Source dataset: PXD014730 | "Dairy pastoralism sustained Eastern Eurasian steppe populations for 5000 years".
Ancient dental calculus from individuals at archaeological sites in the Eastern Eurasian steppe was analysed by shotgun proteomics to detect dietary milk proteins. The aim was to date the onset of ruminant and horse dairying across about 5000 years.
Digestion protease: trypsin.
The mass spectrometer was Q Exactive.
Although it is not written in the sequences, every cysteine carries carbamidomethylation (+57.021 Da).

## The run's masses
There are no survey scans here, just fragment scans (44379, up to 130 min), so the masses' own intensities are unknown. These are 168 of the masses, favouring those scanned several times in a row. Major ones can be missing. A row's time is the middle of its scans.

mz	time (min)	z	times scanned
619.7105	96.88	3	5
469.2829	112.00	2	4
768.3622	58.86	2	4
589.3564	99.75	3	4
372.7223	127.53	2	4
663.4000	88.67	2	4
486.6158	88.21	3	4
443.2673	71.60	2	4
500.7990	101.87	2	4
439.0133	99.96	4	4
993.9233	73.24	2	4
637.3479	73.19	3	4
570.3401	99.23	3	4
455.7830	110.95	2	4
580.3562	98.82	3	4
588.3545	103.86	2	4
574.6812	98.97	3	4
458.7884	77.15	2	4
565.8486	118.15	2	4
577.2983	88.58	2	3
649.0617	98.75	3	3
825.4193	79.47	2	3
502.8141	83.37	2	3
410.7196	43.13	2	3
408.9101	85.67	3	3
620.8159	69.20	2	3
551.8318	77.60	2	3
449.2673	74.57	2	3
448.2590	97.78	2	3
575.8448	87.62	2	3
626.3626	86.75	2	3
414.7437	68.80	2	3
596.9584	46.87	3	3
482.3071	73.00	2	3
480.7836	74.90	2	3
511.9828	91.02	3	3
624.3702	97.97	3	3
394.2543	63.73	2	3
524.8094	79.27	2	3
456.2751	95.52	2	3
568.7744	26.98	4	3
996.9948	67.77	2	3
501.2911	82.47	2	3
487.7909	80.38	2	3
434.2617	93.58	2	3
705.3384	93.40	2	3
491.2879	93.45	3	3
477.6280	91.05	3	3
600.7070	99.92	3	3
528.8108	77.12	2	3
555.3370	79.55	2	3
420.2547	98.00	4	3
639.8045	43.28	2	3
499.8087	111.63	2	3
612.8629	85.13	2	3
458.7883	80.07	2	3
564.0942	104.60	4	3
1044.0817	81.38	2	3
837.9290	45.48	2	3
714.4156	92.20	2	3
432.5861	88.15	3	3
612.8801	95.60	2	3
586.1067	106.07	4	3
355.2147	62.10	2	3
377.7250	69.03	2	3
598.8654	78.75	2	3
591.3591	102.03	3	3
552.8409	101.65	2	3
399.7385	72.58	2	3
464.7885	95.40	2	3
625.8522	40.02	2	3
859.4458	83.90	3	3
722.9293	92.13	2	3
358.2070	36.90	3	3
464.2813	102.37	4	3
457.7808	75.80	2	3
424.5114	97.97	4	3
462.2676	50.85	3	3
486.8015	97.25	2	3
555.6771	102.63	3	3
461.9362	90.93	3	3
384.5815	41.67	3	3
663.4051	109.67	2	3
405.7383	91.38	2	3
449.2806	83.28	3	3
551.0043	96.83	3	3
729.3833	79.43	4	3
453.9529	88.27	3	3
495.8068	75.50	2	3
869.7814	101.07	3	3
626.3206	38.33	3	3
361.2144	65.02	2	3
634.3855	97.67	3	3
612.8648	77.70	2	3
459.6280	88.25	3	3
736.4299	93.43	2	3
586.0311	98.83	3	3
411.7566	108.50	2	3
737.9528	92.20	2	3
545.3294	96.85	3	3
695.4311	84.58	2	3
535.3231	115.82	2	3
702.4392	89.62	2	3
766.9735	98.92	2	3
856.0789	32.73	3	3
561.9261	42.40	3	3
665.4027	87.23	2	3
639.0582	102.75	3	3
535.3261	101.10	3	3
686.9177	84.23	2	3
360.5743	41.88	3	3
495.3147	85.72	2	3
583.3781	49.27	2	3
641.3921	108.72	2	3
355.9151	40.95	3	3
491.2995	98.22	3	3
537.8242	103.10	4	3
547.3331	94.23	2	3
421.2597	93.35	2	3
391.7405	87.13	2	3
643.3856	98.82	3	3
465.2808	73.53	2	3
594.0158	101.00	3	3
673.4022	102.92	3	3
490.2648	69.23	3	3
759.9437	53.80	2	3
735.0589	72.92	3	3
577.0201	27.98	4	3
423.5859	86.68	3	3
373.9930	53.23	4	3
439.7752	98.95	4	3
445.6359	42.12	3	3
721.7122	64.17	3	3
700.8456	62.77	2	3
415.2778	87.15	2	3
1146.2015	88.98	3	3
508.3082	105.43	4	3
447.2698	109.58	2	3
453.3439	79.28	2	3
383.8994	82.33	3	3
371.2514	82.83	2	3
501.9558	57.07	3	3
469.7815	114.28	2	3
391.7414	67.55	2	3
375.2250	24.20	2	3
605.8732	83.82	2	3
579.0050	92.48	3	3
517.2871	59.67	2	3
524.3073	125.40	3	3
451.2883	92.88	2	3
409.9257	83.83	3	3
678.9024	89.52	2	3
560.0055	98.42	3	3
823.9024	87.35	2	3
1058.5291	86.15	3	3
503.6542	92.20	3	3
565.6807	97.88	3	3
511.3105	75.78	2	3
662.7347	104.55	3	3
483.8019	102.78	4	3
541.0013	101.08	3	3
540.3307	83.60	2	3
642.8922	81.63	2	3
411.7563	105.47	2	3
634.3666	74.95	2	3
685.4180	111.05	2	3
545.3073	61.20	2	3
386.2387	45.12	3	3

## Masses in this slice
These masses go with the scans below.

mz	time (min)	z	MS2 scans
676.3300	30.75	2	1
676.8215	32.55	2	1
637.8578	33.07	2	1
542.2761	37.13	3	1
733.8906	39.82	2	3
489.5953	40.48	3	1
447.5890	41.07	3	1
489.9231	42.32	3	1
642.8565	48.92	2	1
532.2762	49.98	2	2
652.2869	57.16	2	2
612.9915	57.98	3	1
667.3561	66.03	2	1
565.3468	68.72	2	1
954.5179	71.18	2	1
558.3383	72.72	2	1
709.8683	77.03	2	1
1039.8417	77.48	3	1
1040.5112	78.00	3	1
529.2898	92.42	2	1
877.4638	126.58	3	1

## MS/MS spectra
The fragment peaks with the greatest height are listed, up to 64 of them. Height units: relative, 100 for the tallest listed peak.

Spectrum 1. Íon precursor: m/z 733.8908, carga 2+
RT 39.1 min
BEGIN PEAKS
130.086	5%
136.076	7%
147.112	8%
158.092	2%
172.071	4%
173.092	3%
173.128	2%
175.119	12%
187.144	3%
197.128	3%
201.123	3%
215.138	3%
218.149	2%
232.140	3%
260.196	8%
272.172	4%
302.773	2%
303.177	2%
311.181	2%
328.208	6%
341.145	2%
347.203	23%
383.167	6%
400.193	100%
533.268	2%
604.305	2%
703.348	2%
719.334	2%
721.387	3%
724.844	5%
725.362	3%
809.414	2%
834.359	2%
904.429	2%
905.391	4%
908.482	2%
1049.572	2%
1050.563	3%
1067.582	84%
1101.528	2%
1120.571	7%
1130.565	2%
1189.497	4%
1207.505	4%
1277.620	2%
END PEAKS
Fragment ions: 400.19 -> b4; 1067.58 -> y10; 347.20 -> y3; 175.12 -> y1; 1120.57 -> b11; 383.17 -> b4-NH3; 173.09 -> internal AT; 1050.56 -> y10-NH3; 1049.57 -> y10-H2O; 158.09 -> y1-NH3; 341.15 -> internal AGDP
Top hit: RAGDPPQLIGN(deam)ATR [0.55]

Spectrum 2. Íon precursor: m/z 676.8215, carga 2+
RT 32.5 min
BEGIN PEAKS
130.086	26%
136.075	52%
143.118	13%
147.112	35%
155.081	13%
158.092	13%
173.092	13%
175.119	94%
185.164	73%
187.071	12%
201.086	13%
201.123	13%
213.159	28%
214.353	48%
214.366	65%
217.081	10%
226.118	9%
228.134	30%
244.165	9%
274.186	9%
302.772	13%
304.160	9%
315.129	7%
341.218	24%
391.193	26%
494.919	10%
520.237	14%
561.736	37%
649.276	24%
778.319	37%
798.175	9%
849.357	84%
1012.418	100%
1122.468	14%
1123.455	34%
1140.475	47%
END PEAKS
Fragment ions: 1012.42 -> y8; 175.12 -> y1; 849.36 -> y7; 185.16 -> a2; 136.08 -> Imm-Y; 1140.48 -> y9; 778.32 -> y6; 561.74 -> y9-H2O++; 1123.46 -> y9-NH3; 228.13 -> internal VQ; 213.16 -> b2; 391.19 -> y3; 649.28 -> y5; 341.22 -> b3; 1122.47 -> y9-H2O; 520.24 -> y4; 158.09 -> y1-NH3; 201.09 -> internal AQ(deam); 173.09 -> internal AQ(deam)-CO; 217.08 -> internal ES; 304.16 -> y2
Top hit: LVQYAQ(deam)EESER [0.99]

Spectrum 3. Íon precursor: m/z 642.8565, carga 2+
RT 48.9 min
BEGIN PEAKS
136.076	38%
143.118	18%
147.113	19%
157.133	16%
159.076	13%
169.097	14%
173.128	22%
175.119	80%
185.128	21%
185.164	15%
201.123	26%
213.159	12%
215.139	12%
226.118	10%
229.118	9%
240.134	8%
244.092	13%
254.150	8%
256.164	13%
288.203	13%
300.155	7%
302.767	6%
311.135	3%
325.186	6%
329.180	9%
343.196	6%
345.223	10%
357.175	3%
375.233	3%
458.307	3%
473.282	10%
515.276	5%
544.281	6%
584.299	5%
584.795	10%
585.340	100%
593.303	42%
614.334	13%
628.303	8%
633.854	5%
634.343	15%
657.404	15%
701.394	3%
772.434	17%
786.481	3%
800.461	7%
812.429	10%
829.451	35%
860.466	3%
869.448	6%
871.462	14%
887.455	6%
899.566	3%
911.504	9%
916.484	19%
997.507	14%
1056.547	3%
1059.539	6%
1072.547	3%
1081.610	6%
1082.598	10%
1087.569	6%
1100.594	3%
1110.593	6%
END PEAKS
Fragment ions: 585.34 -> y11++; 175.12 -> y1; 772.43 -> y7; 657.40 -> y6; 634.34 -> p-NH3++; 997.51 -> b10; 159.08 -> a2; 288.20 -> y2; 244.09 -> b3; 1082.60 -> a11; 812.43 -> b8; 473.28 -> y4; 329.18 -> a4; 911.50 -> y8-NH3; 628.30 -> b6; 300.16 -> internal DAI; 1110.59 -> b11; 869.45 -> b9; 1081.61 -> y10-NH3; 633.85 -> p-H2O++; 357.18 -> b4
Top hit: DAGLRDAIGQIR [0.99]

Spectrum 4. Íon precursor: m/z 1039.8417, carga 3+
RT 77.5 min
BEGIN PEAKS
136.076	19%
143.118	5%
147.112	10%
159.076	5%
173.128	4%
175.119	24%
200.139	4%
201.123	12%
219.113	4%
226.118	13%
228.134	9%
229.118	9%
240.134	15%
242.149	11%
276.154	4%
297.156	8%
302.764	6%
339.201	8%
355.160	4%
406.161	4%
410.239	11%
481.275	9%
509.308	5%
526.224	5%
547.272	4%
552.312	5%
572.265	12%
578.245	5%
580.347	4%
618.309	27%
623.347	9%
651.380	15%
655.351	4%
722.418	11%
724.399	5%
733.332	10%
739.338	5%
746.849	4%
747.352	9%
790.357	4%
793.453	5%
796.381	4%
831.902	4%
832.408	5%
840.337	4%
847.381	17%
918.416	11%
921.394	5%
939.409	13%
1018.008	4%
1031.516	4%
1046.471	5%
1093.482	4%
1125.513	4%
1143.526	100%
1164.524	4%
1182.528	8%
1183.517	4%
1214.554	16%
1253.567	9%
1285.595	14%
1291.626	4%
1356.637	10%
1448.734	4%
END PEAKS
Fragment ions: 1143.53 -> y13; 618.31 -> y6; 847.38 -> y9; 1214.55 -> y14; 240.13 -> internal AAP; 1285.60 -> y15; 226.12 -> internal APG; 939.41 -> b8; 572.27 -> y13++; 201.12 -> internal VT; 410.24 -> internal PAAVA; 918.42 -> y10; 242.15 -> internal AAV; 733.33 -> y7; 1356.64 -> y16; 147.11 -> y1; 1253.57 -> b12; 1182.53 -> b11; 339.20 -> internal PAAV; 297.16 -> internal AAPG; 1046.47 -> y12; 578.25 -> b5; 509.31 -> internal PAAVAV; 921.39 -> b8-H2O; 547.27 -> y5; 840.34 -> b7; 1093.48 -> b10-H2O; 1125.51 -> y13-H2O; 173.13 -> internal VT-CO; 219.11 -> b2; 406.16 -> internal FEE; 790.36 -> y8; 1164.52 -> b11-H2O; 276.15 -> y2
Top hit: AFEETFDVTAAAPAAVAVAAAPGAAGGDAAAEEK [0.99]

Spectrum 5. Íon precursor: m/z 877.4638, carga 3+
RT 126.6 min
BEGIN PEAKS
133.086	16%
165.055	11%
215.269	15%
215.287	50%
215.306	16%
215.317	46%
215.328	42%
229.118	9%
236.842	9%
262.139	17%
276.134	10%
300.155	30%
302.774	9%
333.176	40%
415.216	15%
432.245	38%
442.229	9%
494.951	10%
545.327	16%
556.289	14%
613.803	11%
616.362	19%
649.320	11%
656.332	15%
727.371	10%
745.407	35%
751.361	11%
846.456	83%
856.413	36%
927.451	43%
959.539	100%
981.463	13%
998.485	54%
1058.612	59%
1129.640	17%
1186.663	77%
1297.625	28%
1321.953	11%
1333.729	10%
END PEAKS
Fragment ions: 959.54 -> y9; 846.46 -> y8; 1186.66 -> y12; 1058.61 -> y10; 998.49 -> b11; 927.45 -> b10; 333.18 -> y3; 432.25 -> y4; 856.41 -> b9; 745.41 -> y7; 300.16 -> internal ALD; 1297.63 -> b14; 616.36 -> y6; 1129.64 -> y11; 262.14 -> y2; 545.33 -> y5; 656.33 -> b7; 415.22 -> y4-NH3; 981.46 -> b11-NH3; 727.37 -> b8; 1333.73 -> y13; 276.13 -> internal AFG; 229.12 -> internal LD
Top hit: AGLTNAQAEAALDAFGAVITEALVADK [0.99]

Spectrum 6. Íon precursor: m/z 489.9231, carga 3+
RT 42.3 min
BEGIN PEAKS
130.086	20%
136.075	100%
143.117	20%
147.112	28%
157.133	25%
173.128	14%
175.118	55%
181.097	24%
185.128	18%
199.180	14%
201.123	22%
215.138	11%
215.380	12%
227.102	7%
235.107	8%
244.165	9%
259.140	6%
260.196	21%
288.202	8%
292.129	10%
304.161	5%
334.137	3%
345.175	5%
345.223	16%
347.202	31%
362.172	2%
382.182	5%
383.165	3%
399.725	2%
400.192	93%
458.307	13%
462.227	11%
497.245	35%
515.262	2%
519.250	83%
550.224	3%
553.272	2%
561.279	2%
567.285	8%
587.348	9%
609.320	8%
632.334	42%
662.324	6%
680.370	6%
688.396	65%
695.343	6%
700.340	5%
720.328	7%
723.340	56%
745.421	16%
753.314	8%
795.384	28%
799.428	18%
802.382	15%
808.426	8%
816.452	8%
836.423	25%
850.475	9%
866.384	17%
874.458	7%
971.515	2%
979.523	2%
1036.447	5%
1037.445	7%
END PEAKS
Fragment ions: 400.19 -> b4; 519.25 -> y5; 723.34 -> b7; 175.12 -> y1; 632.33 -> y6; 497.25 -> b5; 347.20 -> y3; 836.42 -> b8; 745.42 -> y7; 462.23 -> y4; 808.43 -> a8; 874.46 -> y8; 227.10 -> internal PQ(deam); 259.14 -> y2-NH3; 695.34 -> a7; 382.18 -> b4-H2O; 383.17 -> b4-NH3; 971.52 -> y9; 362.17 -> b7++; 561.28 -> b11++
Top hit: RAGDPPQ(deam)LIGN(deam)ATR [0.99]

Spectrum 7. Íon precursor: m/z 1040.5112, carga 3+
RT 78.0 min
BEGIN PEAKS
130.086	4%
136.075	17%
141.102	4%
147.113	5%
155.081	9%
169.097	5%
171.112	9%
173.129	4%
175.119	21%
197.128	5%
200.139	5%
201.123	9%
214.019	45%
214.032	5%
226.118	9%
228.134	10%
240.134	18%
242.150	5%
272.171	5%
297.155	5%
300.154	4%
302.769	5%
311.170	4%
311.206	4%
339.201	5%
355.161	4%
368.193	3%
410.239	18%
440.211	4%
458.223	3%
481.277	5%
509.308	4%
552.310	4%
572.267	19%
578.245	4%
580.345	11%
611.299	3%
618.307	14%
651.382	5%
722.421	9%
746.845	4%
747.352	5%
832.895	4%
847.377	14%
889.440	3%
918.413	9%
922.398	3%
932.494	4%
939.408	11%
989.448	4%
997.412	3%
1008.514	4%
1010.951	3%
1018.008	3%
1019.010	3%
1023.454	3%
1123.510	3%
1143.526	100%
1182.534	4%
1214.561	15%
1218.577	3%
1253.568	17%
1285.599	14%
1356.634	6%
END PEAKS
Fragment ions: 1143.53 -> y13; 572.27 -> y13++; 240.13 -> internal AAP; 410.24 -> internal PAAVA; 1253.57 -> b12; 1214.56 -> y14; 1285.60 -> y15; 618.31 -> y6; 847.38 -> y9; 939.41 -> b8; 155.08 -> internal PG; 171.11 -> internal AV; 201.12 -> internal VT; 918.41 -> y10; 226.12 -> internal APG; 1356.63 -> y16; 242.15 -> internal AAV; 169.10 -> internal AP; 147.11 -> y1; 339.20 -> internal PAAV; 297.16 -> internal AAPG; 989.45 -> y11; 578.25 -> b5; 141.10 -> internal AP-CO; 311.17 -> internal AAAP; 130.09 -> y1-NH3; 173.13 -> internal VT-CO; 509.31 -> internal PAAVAV; 1182.53 -> b11; 458.22 -> y4-H2O
Top hit: AFEETFDVTAAAPAAVAVAAAPGAAGGDAAAEEK picked at isotope +2 [0.90]

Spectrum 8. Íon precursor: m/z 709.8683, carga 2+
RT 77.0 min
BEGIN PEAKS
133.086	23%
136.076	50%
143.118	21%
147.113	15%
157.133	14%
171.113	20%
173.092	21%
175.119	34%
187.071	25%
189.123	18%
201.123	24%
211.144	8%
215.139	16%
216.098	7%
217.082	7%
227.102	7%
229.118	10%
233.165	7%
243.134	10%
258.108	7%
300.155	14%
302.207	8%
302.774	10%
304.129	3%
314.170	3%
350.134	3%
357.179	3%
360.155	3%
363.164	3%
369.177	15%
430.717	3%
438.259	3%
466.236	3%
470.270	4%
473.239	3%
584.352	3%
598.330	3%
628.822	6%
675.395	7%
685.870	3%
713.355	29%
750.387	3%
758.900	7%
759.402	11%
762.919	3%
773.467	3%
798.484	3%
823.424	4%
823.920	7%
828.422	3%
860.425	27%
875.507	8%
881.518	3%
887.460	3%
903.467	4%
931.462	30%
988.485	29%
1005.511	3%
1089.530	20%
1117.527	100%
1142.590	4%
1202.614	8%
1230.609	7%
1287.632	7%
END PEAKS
Fragment ions: 1117.53 -> b11; 931.46 -> b9; 713.36 -> b7; 988.49 -> b10; 860.43 -> b8; 1089.53 -> a11; 171.11 -> y2-H2O; 189.12 -> y2; 300.16 -> internal GEL; 302.21 -> y3; 1202.61 -> a12; 1287.63 -> b13; 258.11 -> internal EAG; 1230.61 -> b12; 903.47 -> a9; 470.27 -> b4; 357.18 -> b7++; 314.17 -> internal LEA; 430.72 -> b8++; 598.33 -> b6; 466.24 -> b9++
Top hit: ARLEAGDFAGELGL [0.99]

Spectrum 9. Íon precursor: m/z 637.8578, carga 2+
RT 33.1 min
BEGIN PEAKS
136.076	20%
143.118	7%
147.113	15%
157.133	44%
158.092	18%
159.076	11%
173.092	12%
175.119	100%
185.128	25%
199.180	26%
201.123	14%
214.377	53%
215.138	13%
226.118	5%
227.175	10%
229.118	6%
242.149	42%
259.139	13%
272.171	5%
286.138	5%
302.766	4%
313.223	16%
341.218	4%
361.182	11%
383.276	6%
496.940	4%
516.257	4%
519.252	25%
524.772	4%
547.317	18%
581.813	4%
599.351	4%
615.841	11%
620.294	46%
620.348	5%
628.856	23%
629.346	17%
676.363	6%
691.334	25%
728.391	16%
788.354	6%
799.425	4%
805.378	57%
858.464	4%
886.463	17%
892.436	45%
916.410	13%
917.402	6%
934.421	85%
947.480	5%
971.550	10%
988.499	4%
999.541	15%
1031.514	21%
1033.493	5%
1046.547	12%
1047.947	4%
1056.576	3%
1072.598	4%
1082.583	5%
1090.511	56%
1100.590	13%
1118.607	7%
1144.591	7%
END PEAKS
Fragment ions: 175.12 -> y1; 892.44 -> y8; 199.18 -> a2; 628.86 -> p-H2O++; 1031.51 -> y9-NH3; 547.32 -> y5; 158.09 -> y1-NH3; 629.35 -> p-NH3++; 886.46 -> b8; 728.39 -> b6; 999.54 -> b9; 259.14 -> y2-NH3; 1100.59 -> b10; 971.55 -> a9; 227.18 -> b2; 1144.59 -> y10-NH3; 676.36 -> y6; 383.28 -> b3; 1082.58 -> b10-H2O; 799.43 -> b7; 524.77 -> y9++; 599.35 -> b5; 516.26 -> y9-NH3++; 858.46 -> a8; 1072.60 -> a10
Top hit: LLRSEEASLTR [0.99]

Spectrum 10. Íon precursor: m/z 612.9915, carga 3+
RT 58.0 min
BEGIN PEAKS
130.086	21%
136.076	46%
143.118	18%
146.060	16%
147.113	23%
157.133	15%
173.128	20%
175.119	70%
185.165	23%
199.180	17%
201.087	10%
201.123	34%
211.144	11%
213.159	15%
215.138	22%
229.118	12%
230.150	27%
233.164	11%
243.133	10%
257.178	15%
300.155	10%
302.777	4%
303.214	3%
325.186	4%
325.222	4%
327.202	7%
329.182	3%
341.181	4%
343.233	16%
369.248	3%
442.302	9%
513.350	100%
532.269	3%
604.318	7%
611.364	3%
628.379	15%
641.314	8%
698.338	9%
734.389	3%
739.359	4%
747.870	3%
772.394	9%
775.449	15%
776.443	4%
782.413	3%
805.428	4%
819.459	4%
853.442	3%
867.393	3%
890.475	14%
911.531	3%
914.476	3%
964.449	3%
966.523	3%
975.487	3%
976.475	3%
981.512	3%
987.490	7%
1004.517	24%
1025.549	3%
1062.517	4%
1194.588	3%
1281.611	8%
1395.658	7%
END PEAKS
Fragment ions: 513.35 -> y4; 175.12 -> y1; 230.15 -> b2; 1004.52 -> y8; 185.17 -> internal IV-CO; 343.23 -> b3; 628.38 -> y5; 775.45 -> y6; 213.16 -> internal IV; 257.18 -> y4++; 890.48 -> y7; 211.14 -> internal PL; 698.34 -> y11++; 442.30 -> b4; 641.31 -> y10++; 1281.61 -> y10; 1395.66 -> y11; 327.20 -> internal IVN; 987.49 -> y8-NH3; 325.22 -> b3-H2O; 1062.52 -> b9; 739.36 -> y12-NH3++; 303.21 -> y2; 1194.59 -> y9; 747.87 -> y12++
Top hit: TKIVNSW(kyn)NDFDPLKR [0.90]

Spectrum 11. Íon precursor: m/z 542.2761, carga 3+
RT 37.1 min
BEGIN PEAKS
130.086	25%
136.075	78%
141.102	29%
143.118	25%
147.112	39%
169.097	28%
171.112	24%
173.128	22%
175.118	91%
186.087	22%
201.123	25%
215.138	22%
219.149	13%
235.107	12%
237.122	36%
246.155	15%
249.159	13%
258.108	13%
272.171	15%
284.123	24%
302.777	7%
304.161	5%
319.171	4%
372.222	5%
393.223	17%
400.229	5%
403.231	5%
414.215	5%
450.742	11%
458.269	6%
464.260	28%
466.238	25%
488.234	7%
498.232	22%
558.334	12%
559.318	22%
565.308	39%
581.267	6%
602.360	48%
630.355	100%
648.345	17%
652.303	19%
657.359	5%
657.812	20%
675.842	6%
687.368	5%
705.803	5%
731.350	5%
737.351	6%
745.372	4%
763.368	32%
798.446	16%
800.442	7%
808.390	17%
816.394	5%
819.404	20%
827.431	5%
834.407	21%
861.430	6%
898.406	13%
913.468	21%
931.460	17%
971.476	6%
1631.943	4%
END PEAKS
Fragment ions: 630.36 -> b6; 175.12 -> y1; 602.36 -> a6; 565.31 -> y5; 763.37 -> y7-CH4SO; 464.26 -> y4; 284.12 -> internal PAD; 498.23 -> y9++; 559.32 -> b5; 913.47 -> b9; 834.41 -> y8-CH4SO; 648.35 -> y6-CH4SO; 393.22 -> y3; 931.46 -> y9-CH4SO; 798.45 -> b8; 246.16 -> y2; 898.41 -> y8; 458.27 -> b4
Top hit: RTTVTAPADM(ox)TAFAR [0.99]

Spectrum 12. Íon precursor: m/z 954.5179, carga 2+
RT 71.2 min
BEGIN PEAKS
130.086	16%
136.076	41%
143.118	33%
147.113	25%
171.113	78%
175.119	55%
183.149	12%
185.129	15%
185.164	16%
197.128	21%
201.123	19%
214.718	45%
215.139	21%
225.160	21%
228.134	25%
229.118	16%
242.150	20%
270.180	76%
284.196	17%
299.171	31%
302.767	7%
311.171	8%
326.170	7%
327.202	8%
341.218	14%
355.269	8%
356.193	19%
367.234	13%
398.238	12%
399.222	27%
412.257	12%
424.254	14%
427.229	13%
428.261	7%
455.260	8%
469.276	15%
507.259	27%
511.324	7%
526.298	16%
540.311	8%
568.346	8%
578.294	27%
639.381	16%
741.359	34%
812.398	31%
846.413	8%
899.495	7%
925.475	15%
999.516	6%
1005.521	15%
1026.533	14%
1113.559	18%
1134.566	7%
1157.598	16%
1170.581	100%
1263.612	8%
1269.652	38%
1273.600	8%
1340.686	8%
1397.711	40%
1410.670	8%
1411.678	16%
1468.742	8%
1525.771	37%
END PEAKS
Fragment ions: 1170.58 -> y11; 171.11 -> b2; 270.18 -> b3; 136.08 -> Imm-Y; 1397.71 -> y14; 1269.65 -> y12; 1525.77 -> y16; 741.36 -> y6; 143.12 -> a2; 299.17 -> internal IGAG; 812.40 -> y7; 507.26 -> y4; 578.29 -> y5; 147.11 -> y1; 228.13 -> internal GAV; 215.14 -> internal TL; 197.13 -> internal TL-H2O; 242.15 -> internal IGA; 201.12 -> internal VT; 1113.56 -> y10; 130.09 -> y1-NH3; 639.38 -> b8; 185.13 -> internal LA; 925.48 -> y8; 341.22 -> internal AVIG; 1026.53 -> y9; 1468.74 -> y15; 1340.69 -> y13; 568.35 -> b7; 511.32 -> b6
Top hit: VAVIGAGAVGSTLAYACVTK [0.99]
Probably mixed in: AVLDVFEEGTEASAATAVK, charge 2, m/z 954.49; its peaks: 284.20 -> b3; 399.22 -> b4; 1005.52 -> y11; 1134.57 -> y12; 1263.61 -> y13; 1410.67 -> y14

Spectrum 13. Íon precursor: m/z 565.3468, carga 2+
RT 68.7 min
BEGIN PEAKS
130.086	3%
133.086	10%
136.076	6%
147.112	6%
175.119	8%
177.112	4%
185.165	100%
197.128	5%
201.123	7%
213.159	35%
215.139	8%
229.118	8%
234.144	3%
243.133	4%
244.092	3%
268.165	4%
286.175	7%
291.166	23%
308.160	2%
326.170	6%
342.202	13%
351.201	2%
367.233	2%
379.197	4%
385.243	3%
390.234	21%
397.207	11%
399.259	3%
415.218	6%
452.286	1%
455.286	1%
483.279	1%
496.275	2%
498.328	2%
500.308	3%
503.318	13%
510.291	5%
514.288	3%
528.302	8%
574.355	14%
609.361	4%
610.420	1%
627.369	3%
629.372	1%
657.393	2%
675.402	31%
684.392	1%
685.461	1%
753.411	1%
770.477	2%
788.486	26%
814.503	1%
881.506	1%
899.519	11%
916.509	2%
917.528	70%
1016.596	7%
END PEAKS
Fragment ions: none
Top hit: unassigned

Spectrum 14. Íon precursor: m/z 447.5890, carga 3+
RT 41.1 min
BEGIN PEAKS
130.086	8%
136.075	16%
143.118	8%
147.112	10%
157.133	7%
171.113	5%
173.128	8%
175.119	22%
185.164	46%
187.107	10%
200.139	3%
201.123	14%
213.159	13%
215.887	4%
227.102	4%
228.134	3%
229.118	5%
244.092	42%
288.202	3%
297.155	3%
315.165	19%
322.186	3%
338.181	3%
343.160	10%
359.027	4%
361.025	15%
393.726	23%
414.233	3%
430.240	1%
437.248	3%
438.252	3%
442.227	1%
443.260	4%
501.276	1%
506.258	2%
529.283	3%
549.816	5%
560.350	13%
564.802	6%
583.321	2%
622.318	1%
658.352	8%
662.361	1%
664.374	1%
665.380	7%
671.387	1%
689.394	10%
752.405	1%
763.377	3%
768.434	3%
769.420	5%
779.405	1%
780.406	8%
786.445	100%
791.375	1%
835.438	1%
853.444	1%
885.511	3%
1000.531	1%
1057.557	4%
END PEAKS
Fragment ions: 786.45 -> y7; 185.16 -> a2; 244.09 -> internal AGD; 393.73 -> y7++; 201.12 -> internal SL; 213.16 -> b2; 560.35 -> y5; 147.11 -> y1; 343.16 -> internal VAGD; 689.39 -> y6; 187.11 -> y2-NH3; 130.09 -> y1-NH3; 143.12 -> internal VA-CO; 173.13 -> internal SL-CO; 564.80 -> y11++; 171.11 -> internal VA; 769.42 -> y7-NH3; 443.26 -> y8++; 227.10 -> internal PE; 1057.56 -> y10; 885.51 -> y8; 768.43 -> y7-H2O; 529.28 -> y10++; 228.13 -> internal VAG; 583.32 -> internal PESLR; 1000.53 -> y9; 671.39 -> y6-H2O
Top hit: IVAGDVPESLRGK [0.99]

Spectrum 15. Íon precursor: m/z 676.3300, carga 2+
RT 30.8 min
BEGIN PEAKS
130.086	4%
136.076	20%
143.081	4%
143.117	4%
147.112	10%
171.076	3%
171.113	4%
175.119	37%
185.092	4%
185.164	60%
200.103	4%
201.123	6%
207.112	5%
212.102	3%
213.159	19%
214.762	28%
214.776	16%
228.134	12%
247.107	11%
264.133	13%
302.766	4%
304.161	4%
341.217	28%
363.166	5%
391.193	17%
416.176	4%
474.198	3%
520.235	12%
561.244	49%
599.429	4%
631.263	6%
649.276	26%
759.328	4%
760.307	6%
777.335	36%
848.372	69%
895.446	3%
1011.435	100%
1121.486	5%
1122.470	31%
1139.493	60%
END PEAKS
Relative to scan 2, the neutral mass is about 0.98 Da lighter. Shared peaks include that scan's b2, b3, y1, y2, y3, y4 and y5. Moved by the same mass: that scan's y6 to 777.34, y7 to 848.37, y8 to 1011.44, y9 to 1139.49.
Fragment ions: 1011.44 -> y8; 848.37 -> y7; 1139.49 -> y9; 185.16 -> a2; 561.24 -> y9-H2O++; 175.12 -> y1; 777.34 -> y6; 1122.47 -> y9-NH3; 341.22 -> b3; 649.28 -> y5; 136.08 -> Imm-Y; 213.16 -> b2; 391.19 -> y3; 520.24 -> y4; 228.13 -> internal VQ; 760.31 -> y6-NH3; 631.26 -> y5-H2O; 1121.49 -> y9-H2O; 363.17 -> internal QYA; 200.10 -> internal AQ; 416.18 -> y7-NH3++; 759.33 -> y6-H2O; 304.16 -> y2
Top hit: LVQYAQEESER [0.99]

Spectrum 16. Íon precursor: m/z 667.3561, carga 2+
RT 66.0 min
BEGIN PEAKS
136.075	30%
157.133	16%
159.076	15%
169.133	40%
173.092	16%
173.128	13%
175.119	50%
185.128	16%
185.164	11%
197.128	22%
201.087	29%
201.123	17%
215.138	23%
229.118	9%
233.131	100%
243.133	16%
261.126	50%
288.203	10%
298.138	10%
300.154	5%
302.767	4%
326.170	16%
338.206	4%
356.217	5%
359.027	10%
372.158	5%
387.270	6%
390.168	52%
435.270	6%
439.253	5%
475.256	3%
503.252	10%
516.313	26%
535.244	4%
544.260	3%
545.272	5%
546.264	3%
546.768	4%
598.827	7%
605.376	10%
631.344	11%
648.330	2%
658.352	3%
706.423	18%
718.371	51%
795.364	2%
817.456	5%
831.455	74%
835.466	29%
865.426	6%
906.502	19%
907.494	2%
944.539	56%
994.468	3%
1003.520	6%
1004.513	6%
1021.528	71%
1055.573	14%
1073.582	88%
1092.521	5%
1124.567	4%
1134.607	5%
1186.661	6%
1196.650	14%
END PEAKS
Fragment ions: 233.13 -> a2; 1073.58 -> y9; 831.46 -> y7; 944.54 -> y8; 390.17 -> b3; 718.37 -> y6; 261.13 -> b2; 175.12 -> y1; 516.31 -> y4; 215.14 -> internal IE-CO; 197.13 -> b2-CH4SO; 201.12 -> internal LS; 243.13 -> internal IE; 326.17 -> b3-CH4SO; 1055.57 -> y9-H2O; 173.13 -> internal LS-CO; 631.34 -> y5; 503.25 -> b4; 288.20 -> y2; 229.12 -> internal EV; 1186.66 -> y10; 387.27 -> y3; 439.25 -> b4-CH4SO; 372.16 -> b3-H2O; 356.22 -> internal IEI; 338.21 -> internal IEI-H2O; 475.26 -> a4; 658.35 -> p-H2O++
Top hit: M(ox)IEILSDEVIR [0.99]

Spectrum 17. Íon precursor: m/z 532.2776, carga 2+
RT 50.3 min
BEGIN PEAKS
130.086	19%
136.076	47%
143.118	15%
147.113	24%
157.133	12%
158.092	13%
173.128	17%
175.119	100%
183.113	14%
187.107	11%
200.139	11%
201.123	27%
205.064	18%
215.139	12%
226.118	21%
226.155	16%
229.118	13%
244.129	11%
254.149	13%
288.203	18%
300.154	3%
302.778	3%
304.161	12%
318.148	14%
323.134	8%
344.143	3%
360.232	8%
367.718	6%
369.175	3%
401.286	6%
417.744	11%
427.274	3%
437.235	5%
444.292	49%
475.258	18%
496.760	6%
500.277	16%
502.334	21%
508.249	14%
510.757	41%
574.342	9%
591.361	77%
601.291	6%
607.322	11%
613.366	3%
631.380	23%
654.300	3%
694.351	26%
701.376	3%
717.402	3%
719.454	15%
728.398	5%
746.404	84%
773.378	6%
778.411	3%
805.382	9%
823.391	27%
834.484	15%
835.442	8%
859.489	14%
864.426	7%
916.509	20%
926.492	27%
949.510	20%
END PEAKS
Fragment ions: 175.12 -> y1; 746.40 -> y6; 631.38 -> y5; 502.33 -> y4; 916.51 -> y8; 205.06 -> b2; 288.20 -> y2; 500.28 -> p-CH4SO++; 859.49 -> y7; 318.15 -> b3; 254.15 -> b3-CH4SO; 158.09 -> y1-NH3; 401.29 -> y3; 728.40 -> y6-H2O; 369.18 -> b4-CH4SO; 613.37 -> y5-H2O
Top hit: M(ox)GLDETILR [0.99]

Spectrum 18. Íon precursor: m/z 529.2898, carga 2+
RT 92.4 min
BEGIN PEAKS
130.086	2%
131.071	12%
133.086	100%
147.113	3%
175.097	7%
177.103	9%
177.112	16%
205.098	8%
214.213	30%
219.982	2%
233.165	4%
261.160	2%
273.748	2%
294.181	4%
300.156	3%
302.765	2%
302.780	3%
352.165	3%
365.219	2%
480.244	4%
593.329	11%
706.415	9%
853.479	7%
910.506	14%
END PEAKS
Fragment ions: 910.51 -> y8; 593.33 -> y5; 706.42 -> y6; 177.10 -> a2; 205.10 -> b2; 853.48 -> y7; 480.24 -> y4; 294.18 -> y2; 300.16 -> internal LDA; 352.17 -> b3; 147.11 -> y1; 365.22 -> y3; 130.09 -> y1-NH3
Top hit: FGFLLDAFK [0.99]

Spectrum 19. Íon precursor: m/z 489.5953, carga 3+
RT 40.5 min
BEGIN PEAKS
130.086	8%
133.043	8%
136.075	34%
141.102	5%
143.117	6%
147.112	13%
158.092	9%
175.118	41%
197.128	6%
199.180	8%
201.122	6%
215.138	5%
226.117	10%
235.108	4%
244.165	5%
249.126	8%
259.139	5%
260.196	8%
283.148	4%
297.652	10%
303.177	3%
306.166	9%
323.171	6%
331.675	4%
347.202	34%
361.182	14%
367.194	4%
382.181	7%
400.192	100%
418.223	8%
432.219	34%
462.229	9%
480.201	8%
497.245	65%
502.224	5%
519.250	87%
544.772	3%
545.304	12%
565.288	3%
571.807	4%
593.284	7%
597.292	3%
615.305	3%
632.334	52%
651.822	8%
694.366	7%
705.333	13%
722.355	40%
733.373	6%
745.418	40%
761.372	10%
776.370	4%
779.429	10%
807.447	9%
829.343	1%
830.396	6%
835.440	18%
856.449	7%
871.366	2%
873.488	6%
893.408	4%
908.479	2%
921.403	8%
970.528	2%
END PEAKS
Against scan 6, the neutral mass is about 0.98 Da lighter. The peaks in common include scan 6's b4, b5, y1, y3, y4, y5, y6 and y7. Shifted by that mass: scan 6's b7 to 722.36, b8 to 835.44, y9 to 970.53.
Fragment ions: 400.19 -> b4; 519.25 -> y5; 497.25 -> b5; 632.33 -> y6; 175.12 -> y1; 722.36 -> b7; 745.42 -> y7; 347.20 -> y3; 835.44 -> b8; 705.33 -> b7-NH3; 297.65 -> b6++; 226.12 -> internal PQ; 807.45 -> a8; 462.23 -> y4; 158.09 -> y1-NH3; 249.13 -> b5++; 418.22 -> b8++; 856.45 -> y8-NH3; 382.18 -> b4-H2O; 694.37 -> a7; 323.17 -> internal PPQ; 502.22 -> y5-NH3; 259.14 -> y2-NH3; 615.31 -> y6-NH3; 970.53 -> y9
Top hit: RAGDPPQLIGN(deam)ATR [0.99]

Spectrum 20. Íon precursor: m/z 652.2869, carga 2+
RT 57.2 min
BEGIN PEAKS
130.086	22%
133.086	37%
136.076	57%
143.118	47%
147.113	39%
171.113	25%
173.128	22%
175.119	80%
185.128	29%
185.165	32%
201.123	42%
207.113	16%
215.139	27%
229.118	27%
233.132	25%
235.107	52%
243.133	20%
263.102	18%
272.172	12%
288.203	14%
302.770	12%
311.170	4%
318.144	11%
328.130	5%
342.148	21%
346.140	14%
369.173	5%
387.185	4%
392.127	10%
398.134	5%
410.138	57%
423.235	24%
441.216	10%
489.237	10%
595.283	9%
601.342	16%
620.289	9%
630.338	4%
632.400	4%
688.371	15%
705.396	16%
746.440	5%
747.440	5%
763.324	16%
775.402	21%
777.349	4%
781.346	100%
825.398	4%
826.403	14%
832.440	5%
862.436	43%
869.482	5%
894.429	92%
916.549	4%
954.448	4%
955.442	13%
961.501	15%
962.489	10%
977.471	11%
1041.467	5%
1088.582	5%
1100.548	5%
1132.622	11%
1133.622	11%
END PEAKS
Fragment ions: 781.35 -> y7; 894.43 -> y8; 175.12 -> y1; 410.14 -> b3; 235.11 -> a2; 423.24 -> y3; 263.10 -> b2; 346.14 -> b3-CH4SO; 977.47 -> y9-CH4SO; 318.14 -> y6-NH3++; 392.13 -> b3-H2O; 620.29 -> p-CH4SO++; 595.28 -> y5; 1041.47 -> y9
Top hit: DFM(ox)IQ(deam)GGDFTR [0.98]

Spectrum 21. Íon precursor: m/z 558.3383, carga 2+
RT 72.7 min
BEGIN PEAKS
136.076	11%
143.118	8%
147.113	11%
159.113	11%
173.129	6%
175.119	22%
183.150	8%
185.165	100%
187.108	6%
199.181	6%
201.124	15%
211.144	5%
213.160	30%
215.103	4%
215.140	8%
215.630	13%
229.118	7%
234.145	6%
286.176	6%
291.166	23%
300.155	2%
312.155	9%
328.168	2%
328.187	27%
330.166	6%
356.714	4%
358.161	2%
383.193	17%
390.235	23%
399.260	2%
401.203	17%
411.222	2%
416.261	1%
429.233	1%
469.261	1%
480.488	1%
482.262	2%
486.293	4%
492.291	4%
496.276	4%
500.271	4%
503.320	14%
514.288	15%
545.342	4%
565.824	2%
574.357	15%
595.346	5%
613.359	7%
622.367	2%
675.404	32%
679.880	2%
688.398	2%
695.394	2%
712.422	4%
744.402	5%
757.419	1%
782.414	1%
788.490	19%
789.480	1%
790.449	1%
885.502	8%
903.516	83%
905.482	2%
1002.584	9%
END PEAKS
Fragment ions: 185.17 -> a2; 903.52 -> y9; 675.40 -> y7; 213.16 -> b2; 328.19 -> b3; 390.24 -> y4; 291.17 -> y3; 788.49 -> y8; 401.20 -> internal DLTA; 574.36 -> y6; 201.12 -> internal DL-CO; 503.32 -> y5; 147.11 -> y1; 1002.58 -> y10; 312.16 -> internal DLT-H2O; 885.50 -> y9-H2O; 215.14 -> internal LT; 613.36 -> b6; 229.12 -> internal DL; 187.11 -> internal VD-CO; 330.17 -> internal DLT; 286.18 -> internal LTA; 234.15 -> y2; 595.35 -> b6-H2O; 215.10 -> internal VD; 486.29 -> y5-NH3; 399.26 -> internal LTAL; 429.23 -> internal VDLT
Top hit: LVDLTALVGSK [0.99]

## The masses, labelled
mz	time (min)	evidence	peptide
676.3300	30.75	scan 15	LVQYAQEESER
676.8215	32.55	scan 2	LVQYAQ(deam)EESER
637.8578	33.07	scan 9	LLRSEEASLTR
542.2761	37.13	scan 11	RTTVTAPADM(ox)TAFAR
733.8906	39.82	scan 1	RAGDPPQLIGN(deam)ATR (uncertain)
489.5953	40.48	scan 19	RAGDPPQLIGN(deam)ATR
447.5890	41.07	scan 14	IVAGDVPESLRGK
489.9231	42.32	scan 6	RAGDPPQ(deam)LIGN(deam)ATR
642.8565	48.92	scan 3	DAGLRDAIGQIR
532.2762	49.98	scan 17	M(ox)GLDETILR
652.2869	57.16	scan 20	DFM(ox)IQ(deam)GGDFTR
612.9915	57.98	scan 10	TKIVNSW(kyn)NDFDPLKR
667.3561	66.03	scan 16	M(ox)IEILSDEVIR
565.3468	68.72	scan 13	unknown
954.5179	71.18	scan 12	VAVIGAGAVGSTLAYACVTK
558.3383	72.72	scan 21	LVDLTALVGSK
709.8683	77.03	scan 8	ARLEAGDFAGELGL
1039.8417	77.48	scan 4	AFEETFDVTAAAPAAVAVAAAPGAAGGDAAAEEK
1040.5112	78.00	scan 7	AFEETFDVTAAAPAAVAVAAAPGAAGGDAAAEEK picked at isotope +2
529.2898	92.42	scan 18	FGFLLDAFK
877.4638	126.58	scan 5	AGLTNAQAEAALDAFGAVITEALVADK